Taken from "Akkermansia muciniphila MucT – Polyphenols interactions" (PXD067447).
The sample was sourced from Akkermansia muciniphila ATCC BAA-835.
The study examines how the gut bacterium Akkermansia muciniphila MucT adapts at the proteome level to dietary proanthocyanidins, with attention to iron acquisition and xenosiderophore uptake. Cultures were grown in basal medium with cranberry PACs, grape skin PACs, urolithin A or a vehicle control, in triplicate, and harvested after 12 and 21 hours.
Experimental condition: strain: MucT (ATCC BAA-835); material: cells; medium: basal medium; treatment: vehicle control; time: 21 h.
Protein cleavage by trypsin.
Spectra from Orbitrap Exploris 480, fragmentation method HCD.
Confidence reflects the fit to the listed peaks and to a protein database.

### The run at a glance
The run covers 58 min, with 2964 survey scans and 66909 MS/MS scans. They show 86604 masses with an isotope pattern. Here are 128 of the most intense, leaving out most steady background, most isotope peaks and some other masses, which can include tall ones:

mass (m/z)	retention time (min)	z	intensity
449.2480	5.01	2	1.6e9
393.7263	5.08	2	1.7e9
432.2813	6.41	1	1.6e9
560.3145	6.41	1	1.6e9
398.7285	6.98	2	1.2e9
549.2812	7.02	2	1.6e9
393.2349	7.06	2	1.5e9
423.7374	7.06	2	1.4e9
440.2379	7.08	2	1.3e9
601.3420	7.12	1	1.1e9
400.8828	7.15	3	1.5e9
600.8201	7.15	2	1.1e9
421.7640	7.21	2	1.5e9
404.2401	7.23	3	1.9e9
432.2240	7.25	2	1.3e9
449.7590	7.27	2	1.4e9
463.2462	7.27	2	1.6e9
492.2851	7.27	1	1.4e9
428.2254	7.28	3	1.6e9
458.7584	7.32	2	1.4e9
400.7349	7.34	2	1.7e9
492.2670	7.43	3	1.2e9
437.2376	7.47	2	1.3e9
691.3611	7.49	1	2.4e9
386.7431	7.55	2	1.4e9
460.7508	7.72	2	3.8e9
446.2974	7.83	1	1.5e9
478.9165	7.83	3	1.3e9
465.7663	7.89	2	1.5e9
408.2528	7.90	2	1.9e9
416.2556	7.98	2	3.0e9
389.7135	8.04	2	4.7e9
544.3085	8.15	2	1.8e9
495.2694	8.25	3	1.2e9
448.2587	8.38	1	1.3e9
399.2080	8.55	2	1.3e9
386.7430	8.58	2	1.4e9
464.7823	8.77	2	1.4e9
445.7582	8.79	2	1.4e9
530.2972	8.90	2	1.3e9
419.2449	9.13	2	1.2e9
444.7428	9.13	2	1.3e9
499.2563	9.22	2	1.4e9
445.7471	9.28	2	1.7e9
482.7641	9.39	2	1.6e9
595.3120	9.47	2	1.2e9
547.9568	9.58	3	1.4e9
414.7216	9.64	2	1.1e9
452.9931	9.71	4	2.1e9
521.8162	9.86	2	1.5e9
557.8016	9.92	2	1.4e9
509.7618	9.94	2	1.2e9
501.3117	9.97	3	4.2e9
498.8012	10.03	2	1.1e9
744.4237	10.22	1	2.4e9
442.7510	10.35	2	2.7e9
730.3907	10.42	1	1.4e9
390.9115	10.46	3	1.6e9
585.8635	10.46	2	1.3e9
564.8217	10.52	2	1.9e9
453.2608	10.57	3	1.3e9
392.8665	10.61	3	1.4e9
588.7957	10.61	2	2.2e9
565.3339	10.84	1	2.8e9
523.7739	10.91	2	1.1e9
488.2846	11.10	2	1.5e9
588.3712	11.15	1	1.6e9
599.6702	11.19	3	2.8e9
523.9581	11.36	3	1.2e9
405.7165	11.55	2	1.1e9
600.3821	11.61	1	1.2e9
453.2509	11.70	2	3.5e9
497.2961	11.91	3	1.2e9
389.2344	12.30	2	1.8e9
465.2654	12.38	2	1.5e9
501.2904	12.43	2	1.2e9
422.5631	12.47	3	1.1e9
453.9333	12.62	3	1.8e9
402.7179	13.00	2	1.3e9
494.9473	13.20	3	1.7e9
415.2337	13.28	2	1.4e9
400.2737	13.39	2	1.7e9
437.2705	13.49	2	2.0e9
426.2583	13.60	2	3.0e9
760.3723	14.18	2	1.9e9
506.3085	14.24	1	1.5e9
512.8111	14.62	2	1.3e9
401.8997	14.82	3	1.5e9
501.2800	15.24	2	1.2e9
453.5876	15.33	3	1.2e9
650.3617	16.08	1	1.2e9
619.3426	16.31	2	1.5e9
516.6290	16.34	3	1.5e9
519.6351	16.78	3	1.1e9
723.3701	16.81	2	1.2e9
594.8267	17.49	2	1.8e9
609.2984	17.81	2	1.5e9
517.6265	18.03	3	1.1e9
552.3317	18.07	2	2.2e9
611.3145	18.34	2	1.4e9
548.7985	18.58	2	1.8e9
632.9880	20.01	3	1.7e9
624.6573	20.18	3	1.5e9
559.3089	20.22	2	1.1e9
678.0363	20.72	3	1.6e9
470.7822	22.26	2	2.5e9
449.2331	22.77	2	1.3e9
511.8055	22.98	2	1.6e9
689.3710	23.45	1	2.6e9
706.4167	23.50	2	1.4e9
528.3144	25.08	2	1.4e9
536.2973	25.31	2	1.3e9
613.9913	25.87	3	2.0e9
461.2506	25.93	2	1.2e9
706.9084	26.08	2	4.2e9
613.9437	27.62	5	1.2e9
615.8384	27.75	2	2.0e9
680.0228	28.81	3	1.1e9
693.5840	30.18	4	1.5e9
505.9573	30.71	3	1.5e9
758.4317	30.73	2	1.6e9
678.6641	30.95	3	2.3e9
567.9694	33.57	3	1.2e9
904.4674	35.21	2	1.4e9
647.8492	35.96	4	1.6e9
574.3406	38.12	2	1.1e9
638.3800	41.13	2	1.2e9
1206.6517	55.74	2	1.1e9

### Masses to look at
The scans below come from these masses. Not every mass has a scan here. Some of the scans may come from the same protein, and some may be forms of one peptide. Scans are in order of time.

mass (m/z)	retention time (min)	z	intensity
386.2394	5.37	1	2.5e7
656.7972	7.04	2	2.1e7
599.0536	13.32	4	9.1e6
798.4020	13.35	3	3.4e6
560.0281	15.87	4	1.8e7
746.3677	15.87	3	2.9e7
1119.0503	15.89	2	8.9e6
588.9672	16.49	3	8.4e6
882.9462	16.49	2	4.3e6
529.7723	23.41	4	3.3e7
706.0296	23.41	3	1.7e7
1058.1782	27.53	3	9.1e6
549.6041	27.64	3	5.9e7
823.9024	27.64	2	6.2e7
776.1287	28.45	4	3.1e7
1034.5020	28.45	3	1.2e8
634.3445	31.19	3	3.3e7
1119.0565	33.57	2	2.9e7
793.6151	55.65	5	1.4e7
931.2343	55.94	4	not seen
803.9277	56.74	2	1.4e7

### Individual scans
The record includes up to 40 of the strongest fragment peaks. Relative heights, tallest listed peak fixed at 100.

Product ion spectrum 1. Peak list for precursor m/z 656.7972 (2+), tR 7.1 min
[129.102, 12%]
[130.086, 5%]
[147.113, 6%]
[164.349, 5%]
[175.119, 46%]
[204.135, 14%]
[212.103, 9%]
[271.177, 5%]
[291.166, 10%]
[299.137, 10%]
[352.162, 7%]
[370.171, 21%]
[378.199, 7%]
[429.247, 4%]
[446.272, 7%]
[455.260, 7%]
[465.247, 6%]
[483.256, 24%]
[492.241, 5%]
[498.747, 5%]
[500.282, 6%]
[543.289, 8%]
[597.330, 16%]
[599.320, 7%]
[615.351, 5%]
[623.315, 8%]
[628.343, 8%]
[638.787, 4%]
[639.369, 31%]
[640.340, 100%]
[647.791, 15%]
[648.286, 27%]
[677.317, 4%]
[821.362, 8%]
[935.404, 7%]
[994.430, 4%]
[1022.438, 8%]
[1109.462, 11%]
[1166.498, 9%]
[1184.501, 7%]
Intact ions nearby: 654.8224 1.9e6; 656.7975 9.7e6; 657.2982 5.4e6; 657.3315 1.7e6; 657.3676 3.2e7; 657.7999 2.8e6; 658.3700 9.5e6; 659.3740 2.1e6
Candidate: GSGDRYGQNSSGK [99%]
Ions assigned:
- 147.113: y(1)
- 204.135: y(2)
- 291.166: y(3)
- 378.199: y(4)
- 492.241: y(5)
- 677.317: y(7)
- 498.747: y(9)++
- 821.362: b(8)
- 935.404: b(9)
- 1022.438: b(10)
- 1109.462: b(11)
- 1166.498: b(12)
- 129.102: y(1)-H2O
- 130.086: y(1)-NH3
- 994.430: a(10)
- 647.791: p-H2O++
- 648.286: p-NH3++

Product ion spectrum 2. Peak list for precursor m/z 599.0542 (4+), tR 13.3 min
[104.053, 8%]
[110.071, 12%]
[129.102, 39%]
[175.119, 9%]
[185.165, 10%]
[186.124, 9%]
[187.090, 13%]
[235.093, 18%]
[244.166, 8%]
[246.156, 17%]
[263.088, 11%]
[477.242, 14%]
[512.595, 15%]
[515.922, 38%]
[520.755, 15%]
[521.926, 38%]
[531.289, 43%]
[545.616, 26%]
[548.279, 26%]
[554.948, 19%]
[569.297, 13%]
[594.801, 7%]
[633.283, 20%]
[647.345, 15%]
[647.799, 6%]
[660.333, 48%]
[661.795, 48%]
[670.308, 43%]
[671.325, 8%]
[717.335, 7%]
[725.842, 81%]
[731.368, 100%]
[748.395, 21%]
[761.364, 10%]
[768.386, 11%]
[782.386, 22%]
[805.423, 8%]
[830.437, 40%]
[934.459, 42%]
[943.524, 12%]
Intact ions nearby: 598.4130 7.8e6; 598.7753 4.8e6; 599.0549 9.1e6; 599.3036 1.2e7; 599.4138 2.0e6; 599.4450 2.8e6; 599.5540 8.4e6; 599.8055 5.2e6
Candidate: RGSGDRYGQNSSGKLVAEGVEAR [90%]
Ions assigned:
- 175.119: y(1)
- 246.156: y(2)
- 531.289: y(5)
- 660.333: y(6)
- 731.368: y(7)
- 830.437: y(8)
- 943.524: y(9)
- 633.283: b(12)++
- 661.795: b(13)++
- 725.842: b(14)++
- 782.386: b(15)++
- 521.926: b(15)+++
- 554.948: b(16)+++
- 717.335: b(14)-NH3++
- 594.801: p-NH3++++
- 186.124: internal-GK
Probably co-isolated: MMGETVAGSASR, charge 2, m/z 598.78; its peaks: b(2) 263.088, y(5) 477.242, y(6) 548.279, y(7) 647.345, y(8) 748.395, y(10) 934.459

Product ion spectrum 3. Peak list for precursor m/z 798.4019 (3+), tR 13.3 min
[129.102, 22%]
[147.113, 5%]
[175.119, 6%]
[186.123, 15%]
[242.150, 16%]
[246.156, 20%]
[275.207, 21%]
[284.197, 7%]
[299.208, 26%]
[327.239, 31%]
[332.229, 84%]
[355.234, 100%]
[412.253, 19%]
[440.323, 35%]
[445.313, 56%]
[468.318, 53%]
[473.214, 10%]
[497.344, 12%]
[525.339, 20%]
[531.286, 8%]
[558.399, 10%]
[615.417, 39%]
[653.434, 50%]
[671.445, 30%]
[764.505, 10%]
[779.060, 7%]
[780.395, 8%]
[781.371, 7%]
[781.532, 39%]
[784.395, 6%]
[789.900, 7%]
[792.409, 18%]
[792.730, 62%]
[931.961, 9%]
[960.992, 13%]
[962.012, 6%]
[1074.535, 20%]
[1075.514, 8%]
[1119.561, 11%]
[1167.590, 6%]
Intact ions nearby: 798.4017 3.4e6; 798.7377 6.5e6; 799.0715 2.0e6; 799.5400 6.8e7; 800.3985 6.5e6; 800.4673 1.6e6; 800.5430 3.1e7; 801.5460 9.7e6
The same neutral mass as scan 2, at another charge and at about the same time. The peaks in common include that scan's y(1), y(2) and y(5).
Candidate: RGSGDRYGQNSSGKLVAEGVEAR [60%]
Ions assigned:
- 175.119: y(1)
- 246.156: y(2)
- 531.286: y(5)
- 960.992: y(18)++
- 473.214: b(5)
- 931.961: b(18)++
- 1074.535: b(21)++
- 792.409: p-H2O+++
- 792.730: p-NH3+++

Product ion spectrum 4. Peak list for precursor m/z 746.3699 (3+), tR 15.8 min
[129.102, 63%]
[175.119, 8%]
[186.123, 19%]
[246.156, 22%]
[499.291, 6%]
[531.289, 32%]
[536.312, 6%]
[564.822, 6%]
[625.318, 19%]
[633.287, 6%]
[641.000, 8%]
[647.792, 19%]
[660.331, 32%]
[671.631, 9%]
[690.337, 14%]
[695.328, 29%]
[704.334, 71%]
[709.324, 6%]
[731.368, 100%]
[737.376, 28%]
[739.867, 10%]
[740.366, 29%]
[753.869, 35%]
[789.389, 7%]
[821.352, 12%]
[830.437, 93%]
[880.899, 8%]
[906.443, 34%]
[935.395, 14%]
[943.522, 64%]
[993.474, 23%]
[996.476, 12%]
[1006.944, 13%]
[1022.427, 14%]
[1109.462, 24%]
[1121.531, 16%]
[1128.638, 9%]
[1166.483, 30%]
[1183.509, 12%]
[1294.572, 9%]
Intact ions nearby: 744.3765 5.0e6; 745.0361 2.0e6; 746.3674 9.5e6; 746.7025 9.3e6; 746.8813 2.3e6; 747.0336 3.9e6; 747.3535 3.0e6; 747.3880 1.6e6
Against scan 2, this peptide measures about 156.10 Da lighter. Shared peaks include scan 2's y(1), y(2), y(5), y(6), y(7), y(8) and y(9). Shifted by that mass, divided by the ion's charge: that scan's b(14)++ to 647.792 (b(13)++ here), b(15)++ to 704.334 (b(14)++ here).
Candidate: GSGDRYGQNSSGKLVAEGVEAR [99%]
Ions assigned:
- 175.119: y(1)
- 246.156: y(2)
- 531.289: y(5)
- 660.331: y(6)
- 731.368: y(7)
- 830.437: y(8)
- 943.522: y(9)
- 536.312: y(10)++
- 1128.638: y(11)
- 564.822: y(11)++
- 821.352: b(8)
- 935.395: b(9)
- 1022.427: b(10)
- 1109.462: b(11)
- 1166.483: b(12)
- 1294.572: b(13)
- 647.792: b(13)++
- 704.334: b(14)++
- 753.869: b(15)++
- 789.389: b(16)++
- 996.476: b(20)++
- 695.328: b(14)-H2O++
- 740.366: p-H2O+++
- 186.123: internal-GK

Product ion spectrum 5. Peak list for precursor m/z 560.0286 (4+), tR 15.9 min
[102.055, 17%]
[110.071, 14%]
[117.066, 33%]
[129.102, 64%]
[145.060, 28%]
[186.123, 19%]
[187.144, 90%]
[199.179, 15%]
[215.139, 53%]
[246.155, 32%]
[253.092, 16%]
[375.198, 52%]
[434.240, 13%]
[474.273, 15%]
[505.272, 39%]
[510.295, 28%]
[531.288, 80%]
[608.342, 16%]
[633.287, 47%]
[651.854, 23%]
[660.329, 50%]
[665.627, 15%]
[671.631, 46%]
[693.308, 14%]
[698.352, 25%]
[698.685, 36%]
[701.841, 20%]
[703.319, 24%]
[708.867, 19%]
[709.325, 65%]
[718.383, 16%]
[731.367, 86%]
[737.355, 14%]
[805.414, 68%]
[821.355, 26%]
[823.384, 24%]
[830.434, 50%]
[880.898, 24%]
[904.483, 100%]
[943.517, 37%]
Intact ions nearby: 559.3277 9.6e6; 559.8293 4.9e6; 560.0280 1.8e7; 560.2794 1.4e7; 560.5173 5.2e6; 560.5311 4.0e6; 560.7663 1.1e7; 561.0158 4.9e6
Same neutral mass as scan 4, at another charge and at about the same time. The peaks in common include that scan's b(8), y(2), y(5), y(6), y(7), y(8) and y(9).
Candidate: GSGDRYGQNSSGKLVAEGVEAR [99%]
Ions assigned:
- 246.155: y(2)
- 375.198: y(3)
- 474.273: y(4)
- 531.288: y(5)
- 660.329: y(6)
- 731.367: y(7)
- 830.434: y(8)
- 943.517: y(9)
- 608.342: y(12)++
- 651.854: y(13)++
- 708.867: y(14)++
- 698.352: y(20)+++
- 145.060: b(2)
- 821.355: b(8)
- 117.066: a(2)
- 186.123: internal-GK
- 102.055: Imm-E
- 698.685: y(20)+++ isotope
Probably co-isolated: TIVSNVAGTTR, charge 2, m/z 559.81; its peaks: b(2) 215.139, y(5) 505.272, y(7) 718.383, y(8) 805.414, y(9) 904.483

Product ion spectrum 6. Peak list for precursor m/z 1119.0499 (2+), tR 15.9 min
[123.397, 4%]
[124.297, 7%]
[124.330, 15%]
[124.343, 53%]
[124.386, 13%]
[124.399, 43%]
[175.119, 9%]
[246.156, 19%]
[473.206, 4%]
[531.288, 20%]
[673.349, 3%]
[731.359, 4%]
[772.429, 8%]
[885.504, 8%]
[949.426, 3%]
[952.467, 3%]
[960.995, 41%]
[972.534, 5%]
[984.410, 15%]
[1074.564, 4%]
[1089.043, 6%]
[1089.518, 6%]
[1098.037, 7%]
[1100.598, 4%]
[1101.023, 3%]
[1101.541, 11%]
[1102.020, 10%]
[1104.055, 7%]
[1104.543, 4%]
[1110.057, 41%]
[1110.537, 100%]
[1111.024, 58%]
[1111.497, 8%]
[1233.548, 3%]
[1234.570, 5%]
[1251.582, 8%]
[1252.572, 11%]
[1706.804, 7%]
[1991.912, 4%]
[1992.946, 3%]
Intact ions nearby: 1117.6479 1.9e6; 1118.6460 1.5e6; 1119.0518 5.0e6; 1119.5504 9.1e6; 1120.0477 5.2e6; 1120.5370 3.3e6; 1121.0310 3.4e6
Same neutral mass as scan 5, in a different charge state and at about the same time. The peaks in common include scan 5's y(2), y(5) and y(7).
Candidate: GSGDRYGQNSSGKLVAEGVEAR [90%]
Ions assigned:
- 175.119: y(1)
- 246.156: y(2)
- 531.288: y(5)
- 731.359: y(7)
- 960.995: y(18)++
- 473.206: b(5)
- 1706.804: b(17)
- 1110.537: p-NH3++

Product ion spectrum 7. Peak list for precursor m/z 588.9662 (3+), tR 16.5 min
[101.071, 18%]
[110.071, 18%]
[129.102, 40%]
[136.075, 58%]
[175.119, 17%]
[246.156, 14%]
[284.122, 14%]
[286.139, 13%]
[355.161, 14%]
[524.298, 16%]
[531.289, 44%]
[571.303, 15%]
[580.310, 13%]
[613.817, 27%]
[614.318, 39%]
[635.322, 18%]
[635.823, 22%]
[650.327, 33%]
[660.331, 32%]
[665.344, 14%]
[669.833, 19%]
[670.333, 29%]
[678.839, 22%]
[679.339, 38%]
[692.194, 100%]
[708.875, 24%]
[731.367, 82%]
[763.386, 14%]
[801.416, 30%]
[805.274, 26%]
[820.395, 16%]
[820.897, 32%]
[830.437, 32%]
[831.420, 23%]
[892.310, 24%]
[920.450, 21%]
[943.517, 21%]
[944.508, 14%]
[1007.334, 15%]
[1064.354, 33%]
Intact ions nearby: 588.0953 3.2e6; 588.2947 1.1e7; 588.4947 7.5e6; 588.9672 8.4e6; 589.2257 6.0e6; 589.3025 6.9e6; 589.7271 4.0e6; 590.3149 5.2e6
Against scan 6, the neutral mass is about 472.21 Da lighter. Recurring here: that scan's y(1), y(2), y(5) and y(7).
Candidate: YGQNSSGKLVAEGVEAR [99%]
Ions assigned:
- 175.119: y(1)
- 246.156: y(2)
- 531.289: y(5)
- 660.331: y(6)
- 731.367: y(7)
- 830.437: y(8)
- 943.517: y(9)
- 708.875: y(14)++
- 801.416: y(16)++
- 286.139: internal-EGV
- 101.071: Imm-Q
- 136.075: Imm-Y

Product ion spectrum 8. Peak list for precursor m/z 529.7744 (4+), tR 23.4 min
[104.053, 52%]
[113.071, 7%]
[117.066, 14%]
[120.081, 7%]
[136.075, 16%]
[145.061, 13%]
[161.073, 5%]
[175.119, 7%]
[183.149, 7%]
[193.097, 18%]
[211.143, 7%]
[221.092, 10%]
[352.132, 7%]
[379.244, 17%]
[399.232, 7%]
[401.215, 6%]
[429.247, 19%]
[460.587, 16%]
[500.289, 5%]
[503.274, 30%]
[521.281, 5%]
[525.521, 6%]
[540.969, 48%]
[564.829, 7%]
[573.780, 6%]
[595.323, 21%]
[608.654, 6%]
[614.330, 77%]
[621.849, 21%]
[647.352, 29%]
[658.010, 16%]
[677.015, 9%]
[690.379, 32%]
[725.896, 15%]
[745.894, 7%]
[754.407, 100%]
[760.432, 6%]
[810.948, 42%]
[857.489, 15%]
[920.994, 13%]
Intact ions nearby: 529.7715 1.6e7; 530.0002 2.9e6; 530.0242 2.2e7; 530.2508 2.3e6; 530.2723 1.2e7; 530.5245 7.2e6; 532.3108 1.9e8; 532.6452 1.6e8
Candidate: SGMGYLGAHNLEELRNKAR [99%]
Ions assigned:
- 175.119: y(1)
- 379.244: y(6)++
- 564.829: y(9)++
- 621.849: y(10)++
- 690.379: y(11)++
- 460.587: y(11)+++
- 725.896: y(12)++
- 754.407: y(13)++
- 503.274: y(13)+++
- 810.948: y(14)++
- 540.969: y(14)+++
- 595.323: y(15)+++
- 920.994: y(16)++
- 614.330: y(16)+++
- 658.010: y(17)+++
- 677.015: y(18)+++
- 145.061: b(2)
- 745.894: y(13)-NH3++
- 117.066: a(2)
- 525.521: p-NH3++++
- 193.097: internal-GY-CO
- 221.092: internal-GY
- 352.132: internal-MGY
- 399.232: internal-ELR
- 104.053: Imm-M
- 136.075: Imm-Y

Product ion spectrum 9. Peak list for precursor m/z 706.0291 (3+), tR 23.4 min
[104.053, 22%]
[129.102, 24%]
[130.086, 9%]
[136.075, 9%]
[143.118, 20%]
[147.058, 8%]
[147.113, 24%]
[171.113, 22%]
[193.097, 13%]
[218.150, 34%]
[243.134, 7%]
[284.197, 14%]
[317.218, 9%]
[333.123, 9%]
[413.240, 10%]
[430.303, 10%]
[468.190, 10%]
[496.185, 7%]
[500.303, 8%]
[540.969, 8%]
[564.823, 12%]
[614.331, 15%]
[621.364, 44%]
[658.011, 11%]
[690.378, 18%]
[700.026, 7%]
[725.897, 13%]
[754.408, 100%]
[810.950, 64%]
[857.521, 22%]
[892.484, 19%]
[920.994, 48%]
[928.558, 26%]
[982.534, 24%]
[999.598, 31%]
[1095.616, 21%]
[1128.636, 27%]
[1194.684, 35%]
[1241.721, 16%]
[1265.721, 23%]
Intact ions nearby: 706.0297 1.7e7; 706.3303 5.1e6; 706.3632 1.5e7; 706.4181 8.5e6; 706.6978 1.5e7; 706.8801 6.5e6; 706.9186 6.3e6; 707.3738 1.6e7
The same neutral mass as scan 8, in a different charge state and at about the same time. The peaks in common include scan 8's y(9)++, y(11)++, y(12)++, y(13)++, y(14)++, y(16)++, y(16)+++ and y(17)+++.
Candidate: SGMGYLGAHNLEELRNKAR [90%]
Ions assigned:
- 564.823: y(9)++
- 690.378: y(11)++
- 725.897: y(12)++
- 754.408: y(13)++
- 810.950: y(14)++
- 892.484: y(15)++
- 920.994: y(16)++
- 614.331: y(16)+++
- 658.011: y(17)+++
- 333.123: b(4)
- 496.185: b(5)
- 468.190: a(5)
- 700.026: p-H2O+++
- 243.134: internal-LE
- 104.053: Imm-M
- 136.075: Imm-Y
Probably co-isolated: AVLEAAGVRDIVAK, charge 2, m/z 706.42; its peaks: y(1) 147.113, b(2) 171.113, y(2) 218.150, b(3) 284.197, y(3) 317.218, b(4) 413.240, y(4) 430.303, y(8) 857.521, y(9) 928.558, b(10) 982.534, y(10) 999.598, b(11) 1095.616, y(11) 1128.636, b(12) 1194.684, y(12) 1241.721, b(13) 1265.721

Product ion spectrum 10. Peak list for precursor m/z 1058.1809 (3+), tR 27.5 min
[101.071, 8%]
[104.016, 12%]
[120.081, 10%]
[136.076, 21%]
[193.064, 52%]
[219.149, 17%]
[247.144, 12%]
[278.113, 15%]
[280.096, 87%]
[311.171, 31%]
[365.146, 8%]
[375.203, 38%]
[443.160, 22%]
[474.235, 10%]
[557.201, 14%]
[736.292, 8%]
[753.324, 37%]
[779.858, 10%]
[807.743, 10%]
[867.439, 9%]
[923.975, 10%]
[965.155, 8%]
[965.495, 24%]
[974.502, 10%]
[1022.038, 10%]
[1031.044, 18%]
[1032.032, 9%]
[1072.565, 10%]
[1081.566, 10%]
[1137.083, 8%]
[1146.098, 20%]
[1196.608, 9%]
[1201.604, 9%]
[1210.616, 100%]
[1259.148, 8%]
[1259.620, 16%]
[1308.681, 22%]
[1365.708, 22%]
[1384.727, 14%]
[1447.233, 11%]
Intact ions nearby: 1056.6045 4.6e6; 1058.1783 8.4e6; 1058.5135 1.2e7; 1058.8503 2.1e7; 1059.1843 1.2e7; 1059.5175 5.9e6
Candidate: FVQITSGGLKESHPHDITITEEPVNYSC[Propionamide] [90%]
Ions assigned:
- 193.064: y(1)
- 280.096: y(2)
- 443.160: y(3)
- 557.201: y(4)
- 753.324: y(6)
- 247.144: b(2)
- 375.203: b(3)
- 1384.727: b(13)
- 867.439: b(16)++
- 923.975: b(17)++
- 974.502: b(18)++
- 1031.044: b(19)++
- 1081.566: b(20)++
- 1146.098: b(21)++
- 1210.616: b(22)++
- 1259.148: b(23)++
- 1308.681: b(24)++
- 1365.708: b(25)++
- 1447.233: b(26)++
- 736.292: y(6)-NH3
- 965.495: b(18)-H2O++
- 1022.038: b(19)-H2O++
- 1072.565: b(20)-H2O++
- 1137.083: b(21)-H2O++
- 1201.604: b(22)-H2O++
- 219.149: a(2)
- 278.113: internal-NY
- 311.171: internal-PVN
- 365.146: internal-NYS
- 474.235: internal-PVNY
- 101.071: Imm-Q
- 120.081: Imm-F
- 136.076: Imm-Y

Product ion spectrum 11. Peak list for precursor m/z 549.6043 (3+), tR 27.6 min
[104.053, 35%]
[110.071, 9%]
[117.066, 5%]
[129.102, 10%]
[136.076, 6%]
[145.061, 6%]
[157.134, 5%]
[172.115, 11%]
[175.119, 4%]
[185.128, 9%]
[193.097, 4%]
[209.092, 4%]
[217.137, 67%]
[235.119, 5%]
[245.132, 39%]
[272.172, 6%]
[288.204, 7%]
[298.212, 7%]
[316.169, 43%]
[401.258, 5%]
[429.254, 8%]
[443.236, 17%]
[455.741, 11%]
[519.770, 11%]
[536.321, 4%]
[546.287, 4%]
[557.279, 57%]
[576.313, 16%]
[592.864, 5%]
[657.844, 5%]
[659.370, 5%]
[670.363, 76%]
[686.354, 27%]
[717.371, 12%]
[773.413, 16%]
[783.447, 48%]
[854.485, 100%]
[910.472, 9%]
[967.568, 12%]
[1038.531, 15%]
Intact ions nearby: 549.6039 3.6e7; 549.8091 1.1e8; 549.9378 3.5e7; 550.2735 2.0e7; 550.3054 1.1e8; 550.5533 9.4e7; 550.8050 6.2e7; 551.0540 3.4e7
Compared with scan 9, the neutral mass is about 469.27 Da lighter. Shifted by that mass, divided by the ion's charge: that scan's y(11)++ to 455.741 (y(7)++ here), y(13)++ to 519.770 (y(9)++ here), y(14)++ to 576.313 (y(10)++ here), y(15)++ to 657.844 (y(11)++ here), y(16)++ to 686.354 (y(12)++ here).
Candidate: SGMGYLGAHNLEELR [99%]
Ions assigned:
- 175.119: y(1)
- 288.204: y(2)
- 546.287: y(4)
- 659.370: y(5)
- 773.413: y(6)
- 910.472: y(7)
- 455.741: y(7)++
- 1038.531: y(9)
- 519.770: y(9)++
- 576.313: y(10)++
- 657.844: y(11)++
- 686.354: y(12)++
- 145.061: b(2)
- 117.066: a(2)
- 104.053: Imm-M
- 110.071: Imm-H
- 136.076: Imm-Y

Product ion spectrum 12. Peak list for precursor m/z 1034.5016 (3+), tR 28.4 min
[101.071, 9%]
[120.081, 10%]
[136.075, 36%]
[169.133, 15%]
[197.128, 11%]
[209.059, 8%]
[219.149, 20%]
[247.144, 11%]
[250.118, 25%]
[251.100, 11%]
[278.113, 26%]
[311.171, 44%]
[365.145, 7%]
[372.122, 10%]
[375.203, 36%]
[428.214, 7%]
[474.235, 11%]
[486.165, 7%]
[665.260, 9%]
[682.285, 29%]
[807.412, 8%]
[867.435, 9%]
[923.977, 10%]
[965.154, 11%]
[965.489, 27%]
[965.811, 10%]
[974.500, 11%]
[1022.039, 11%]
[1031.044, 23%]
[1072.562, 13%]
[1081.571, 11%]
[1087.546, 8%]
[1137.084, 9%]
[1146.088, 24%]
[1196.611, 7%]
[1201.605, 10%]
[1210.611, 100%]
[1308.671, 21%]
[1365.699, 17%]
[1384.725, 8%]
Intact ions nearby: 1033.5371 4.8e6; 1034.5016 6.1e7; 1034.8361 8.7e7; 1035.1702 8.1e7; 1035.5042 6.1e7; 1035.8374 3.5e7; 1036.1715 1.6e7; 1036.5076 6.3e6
Compared with scan 10, the neutral mass is about 71.04 Da lighter. The peaks in common include scan 10's b(17)++, b(18)++, b(19)++, b(20)++, b(21)++, b(22)++, b(24)++ and b(25)++. Moved by the same mass: that scan's y(2) to 209.059, y(3) to 372.122, y(4) to 486.165, y(6) to 682.285.
Candidate: FVQITSGGLKESHPHDITITEEPVNYSC [90%]
Ions assigned:
- 209.059: y(2)
- 372.122: y(3)
- 486.165: y(4)
- 682.285: y(6)
- 247.144: b(2)
- 375.203: b(3)
- 1384.725: b(13)
- 867.435: b(16)++
- 923.977: b(17)++
- 974.500: b(18)++
- 1031.044: b(19)++
- 1081.571: b(20)++
- 1146.088: b(21)++
- 1210.611: b(22)++
- 1308.671: b(24)++
- 1365.699: b(25)++
- 665.260: y(6)-NH3
- 965.489: b(18)-H2O++
- 1022.039: b(19)-H2O++
- 1072.562: b(20)-H2O++
- 1137.084: b(21)-H2O++
- 1201.605: b(22)-H2O++
- 219.149: a(2)
- 169.133: internal-PV-CO
- 197.128: internal-PV
- 250.118: internal-NY-CO
- 278.113: internal-NY
- 311.171: internal-PVN
- 365.145: internal-NYS
- 474.235: internal-PVNY
- 101.071: Imm-Q
- 120.081: Imm-F
- 136.075: Imm-Y

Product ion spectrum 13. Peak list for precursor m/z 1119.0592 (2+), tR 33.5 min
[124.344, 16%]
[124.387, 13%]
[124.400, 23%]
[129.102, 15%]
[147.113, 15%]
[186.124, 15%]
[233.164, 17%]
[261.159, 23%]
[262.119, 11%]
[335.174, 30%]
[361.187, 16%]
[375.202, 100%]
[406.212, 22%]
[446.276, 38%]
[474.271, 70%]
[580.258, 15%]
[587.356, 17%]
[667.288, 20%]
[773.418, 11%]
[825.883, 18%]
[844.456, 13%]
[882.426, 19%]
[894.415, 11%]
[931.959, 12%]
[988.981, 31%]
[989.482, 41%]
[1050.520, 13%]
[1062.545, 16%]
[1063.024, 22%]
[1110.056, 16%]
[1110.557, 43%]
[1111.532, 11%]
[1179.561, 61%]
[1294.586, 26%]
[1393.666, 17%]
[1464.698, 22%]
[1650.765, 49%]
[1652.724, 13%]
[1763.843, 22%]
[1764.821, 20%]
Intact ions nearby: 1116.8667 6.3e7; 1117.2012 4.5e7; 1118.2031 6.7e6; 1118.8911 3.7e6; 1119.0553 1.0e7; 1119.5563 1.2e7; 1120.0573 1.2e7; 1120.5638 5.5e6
Candidate: GSGDRYGQNSSGKLVAEGVEAR [55%]
Ions assigned:
- 375.202: y(3)
- 474.271: y(4)
- 1294.586: b(13)
- 1763.843: b(18)
- 882.426: b(18)++
- 931.959: b(19)++
- 1110.056: p-H2O++

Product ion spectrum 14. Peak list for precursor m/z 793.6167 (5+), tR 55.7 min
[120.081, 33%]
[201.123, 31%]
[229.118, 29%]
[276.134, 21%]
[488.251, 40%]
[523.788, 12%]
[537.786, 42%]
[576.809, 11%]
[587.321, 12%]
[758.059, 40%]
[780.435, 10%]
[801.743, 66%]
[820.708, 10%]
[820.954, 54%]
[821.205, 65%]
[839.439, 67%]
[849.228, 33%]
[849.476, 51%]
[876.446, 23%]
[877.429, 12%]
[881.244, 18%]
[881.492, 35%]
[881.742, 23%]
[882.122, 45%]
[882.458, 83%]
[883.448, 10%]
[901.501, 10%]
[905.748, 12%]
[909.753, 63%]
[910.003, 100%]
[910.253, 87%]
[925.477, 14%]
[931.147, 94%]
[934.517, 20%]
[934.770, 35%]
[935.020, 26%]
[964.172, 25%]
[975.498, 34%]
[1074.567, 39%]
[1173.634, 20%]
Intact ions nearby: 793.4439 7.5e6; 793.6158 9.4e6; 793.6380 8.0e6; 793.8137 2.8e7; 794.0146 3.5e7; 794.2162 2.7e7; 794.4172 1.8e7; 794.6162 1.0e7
Candidate: VPYKGMLADVVFQLMGGLRSGMGYLGAHNLEELRNK [90%]
Ions assigned:
- 901.501: y(7)
- 576.809: y(9)++
- 758.059: y(21)+++
- 801.743: y(22)+++
- 839.439: y(23)+++
- 882.122: y(24)+++
- 931.147: y(25)+++
- 964.172: y(26)+++
- 975.498: b(9)
- 488.251: b(9)++
- 1074.567: b(10)
- 537.786: b(10)++
- 1173.634: b(11)
- 587.321: b(11)++
- 120.081: Imm-F
- 882.458: y(24)+++ isotope

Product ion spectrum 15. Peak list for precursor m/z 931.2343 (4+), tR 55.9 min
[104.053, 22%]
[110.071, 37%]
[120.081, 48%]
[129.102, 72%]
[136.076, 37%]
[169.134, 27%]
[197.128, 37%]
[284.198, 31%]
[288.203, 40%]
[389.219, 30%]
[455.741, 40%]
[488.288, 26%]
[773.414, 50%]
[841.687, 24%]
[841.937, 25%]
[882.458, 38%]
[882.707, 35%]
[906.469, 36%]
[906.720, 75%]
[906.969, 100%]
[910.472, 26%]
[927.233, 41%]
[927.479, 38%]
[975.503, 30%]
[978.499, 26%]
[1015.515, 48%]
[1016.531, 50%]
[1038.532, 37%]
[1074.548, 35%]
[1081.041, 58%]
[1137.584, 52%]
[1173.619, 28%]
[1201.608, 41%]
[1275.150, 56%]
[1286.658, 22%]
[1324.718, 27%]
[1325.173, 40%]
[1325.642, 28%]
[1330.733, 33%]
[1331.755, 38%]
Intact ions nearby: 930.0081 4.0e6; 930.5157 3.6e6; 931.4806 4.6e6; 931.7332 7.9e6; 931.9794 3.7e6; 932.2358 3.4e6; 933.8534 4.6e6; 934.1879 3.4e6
Relative to scan 14, this peptide measures about 242.14 Da lighter. Recurring here: scan 14's b(9) and b(11). Moved by the same mass, divided by the ion's charge: scan 14's y(9)++ to 455.741 (y(7)++ here).
Candidate: VPYKGMLADVVFQLMGGLRSGMGYLGAHNLEELR [90%]
Ions assigned:
- 288.203: y(2)
- 773.414: y(6)
- 910.472: y(7)
- 455.741: y(7)++
- 1038.532: y(9)
- 1015.515: y(19)++
- 1081.041: y(20)++
- 1137.584: y(21)++
- 1201.608: y(22)++
- 1275.150: y(23)++
- 978.499: y(27)+++
- 906.469: y(33)++++
- 197.128: b(2)
- 488.288: b(4)
- 975.503: b(9)
- 1173.619: b(11)
- 169.134: a(2)
- 389.219: internal-PYK
- 104.053: Imm-M
- 110.071: Imm-H
- 120.081: Imm-F
- 136.076: Imm-Y
- 906.720: y(33)++++ isotope
- 906.969: y(33)++++ 2nd isotope

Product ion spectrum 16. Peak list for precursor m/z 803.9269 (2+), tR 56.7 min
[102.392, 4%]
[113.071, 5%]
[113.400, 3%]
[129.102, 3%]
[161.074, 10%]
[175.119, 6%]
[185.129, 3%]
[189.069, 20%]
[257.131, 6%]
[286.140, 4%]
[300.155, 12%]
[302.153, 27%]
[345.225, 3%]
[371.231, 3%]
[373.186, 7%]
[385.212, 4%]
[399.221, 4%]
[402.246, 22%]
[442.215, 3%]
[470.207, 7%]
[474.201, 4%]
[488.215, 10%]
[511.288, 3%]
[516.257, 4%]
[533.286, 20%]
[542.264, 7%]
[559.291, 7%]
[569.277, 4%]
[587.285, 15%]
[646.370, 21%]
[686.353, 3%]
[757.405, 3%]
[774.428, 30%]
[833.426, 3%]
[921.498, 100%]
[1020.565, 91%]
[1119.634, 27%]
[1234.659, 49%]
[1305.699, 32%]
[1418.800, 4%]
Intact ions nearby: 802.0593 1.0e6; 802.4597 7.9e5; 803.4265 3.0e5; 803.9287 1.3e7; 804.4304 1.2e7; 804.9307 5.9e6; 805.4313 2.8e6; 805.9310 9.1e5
Candidate: GMLADVVFQLMGGLR [99%]
Ions assigned:
- 175.119: y(1)
- 345.225: y(3)
- 402.246: y(4)
- 533.286: y(5)
- 646.370: y(6)
- 774.428: y(7)
- 921.498: y(8)
- 1020.565: y(9)
- 1119.634: y(10)
- 1234.659: y(11)
- 1305.699: y(12)
- 189.069: b(2)
- 302.153: b(3)
- 373.186: b(4)
- 488.215: b(5)
- 587.285: b(6)
- 686.353: b(7)
- 833.426: b(8)
- 516.257: y(5)-NH3
- 757.405: y(7)-NH3
- 470.207: b(5)-H2O
- 569.277: b(6)-H2O
- 161.074: a(2)
- 559.291: a(6)
- 185.129: internal-LA
- 286.140: internal-ADV
- 300.155: internal-LAD
- 399.221: internal-LADV

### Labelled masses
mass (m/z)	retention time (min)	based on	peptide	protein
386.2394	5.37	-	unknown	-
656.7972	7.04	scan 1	GSGDRYGQNSSGK	guaB
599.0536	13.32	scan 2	RGSGDRYGQNSSGKLVAEGVEAR	guaB
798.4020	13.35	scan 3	RGSGDRYGQNSSGKLVAEGVEAR (uncertain)	guaB, if the peptide is right
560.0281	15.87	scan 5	GSGDRYGQNSSGKLVAEGVEAR	guaB
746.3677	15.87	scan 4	GSGDRYGQNSSGKLVAEGVEAR	guaB
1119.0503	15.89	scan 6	GSGDRYGQNSSGKLVAEGVEAR	guaB
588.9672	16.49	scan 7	YGQNSSGKLVAEGVEAR	guaB
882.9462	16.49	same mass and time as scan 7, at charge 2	YGQNSSGKLVAEGVEAR	guaB
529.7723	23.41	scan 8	SGMGYLGAHNLEELRNKAR	guaB
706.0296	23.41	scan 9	SGMGYLGAHNLEELRNKAR	guaB
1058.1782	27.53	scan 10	FVQITSGGLKESHPHDITITEEPVNYSC[Propionamide]	guaB
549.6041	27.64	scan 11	SGMGYLGAHNLEELR	guaB
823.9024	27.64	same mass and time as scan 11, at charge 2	SGMGYLGAHNLEELR	guaB
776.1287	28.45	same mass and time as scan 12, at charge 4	FVQITSGGLKESHPHDITITEEPVNYSC	guaB
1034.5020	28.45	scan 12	FVQITSGGLKESHPHDITITEEPVNYSC	guaB
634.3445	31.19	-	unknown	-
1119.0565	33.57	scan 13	GSGDRYGQNSSGKLVAEGVEAR (uncertain)	guaB, if the peptide is right
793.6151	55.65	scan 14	VPYKGMLADVVFQLMGGLRSGMGYLGAHNLEELRNK	guaB
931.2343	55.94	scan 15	VPYKGMLADVVFQLMGGLRSGMGYLGAHNLEELR	guaB
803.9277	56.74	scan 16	GMLADVVFQLMGGLR	guaB

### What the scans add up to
- Scans 1, 2, 4, 5, 6, 7, 8, 9, 10, 11, 12, 14, 15 and 16: 10 peptides of Inosine-5'-monophosphate dehydrogenase (guaB, B2UQ38). These scans cover residues 395-483 of its 483 residues. Scans 3 and 13 may belong here too.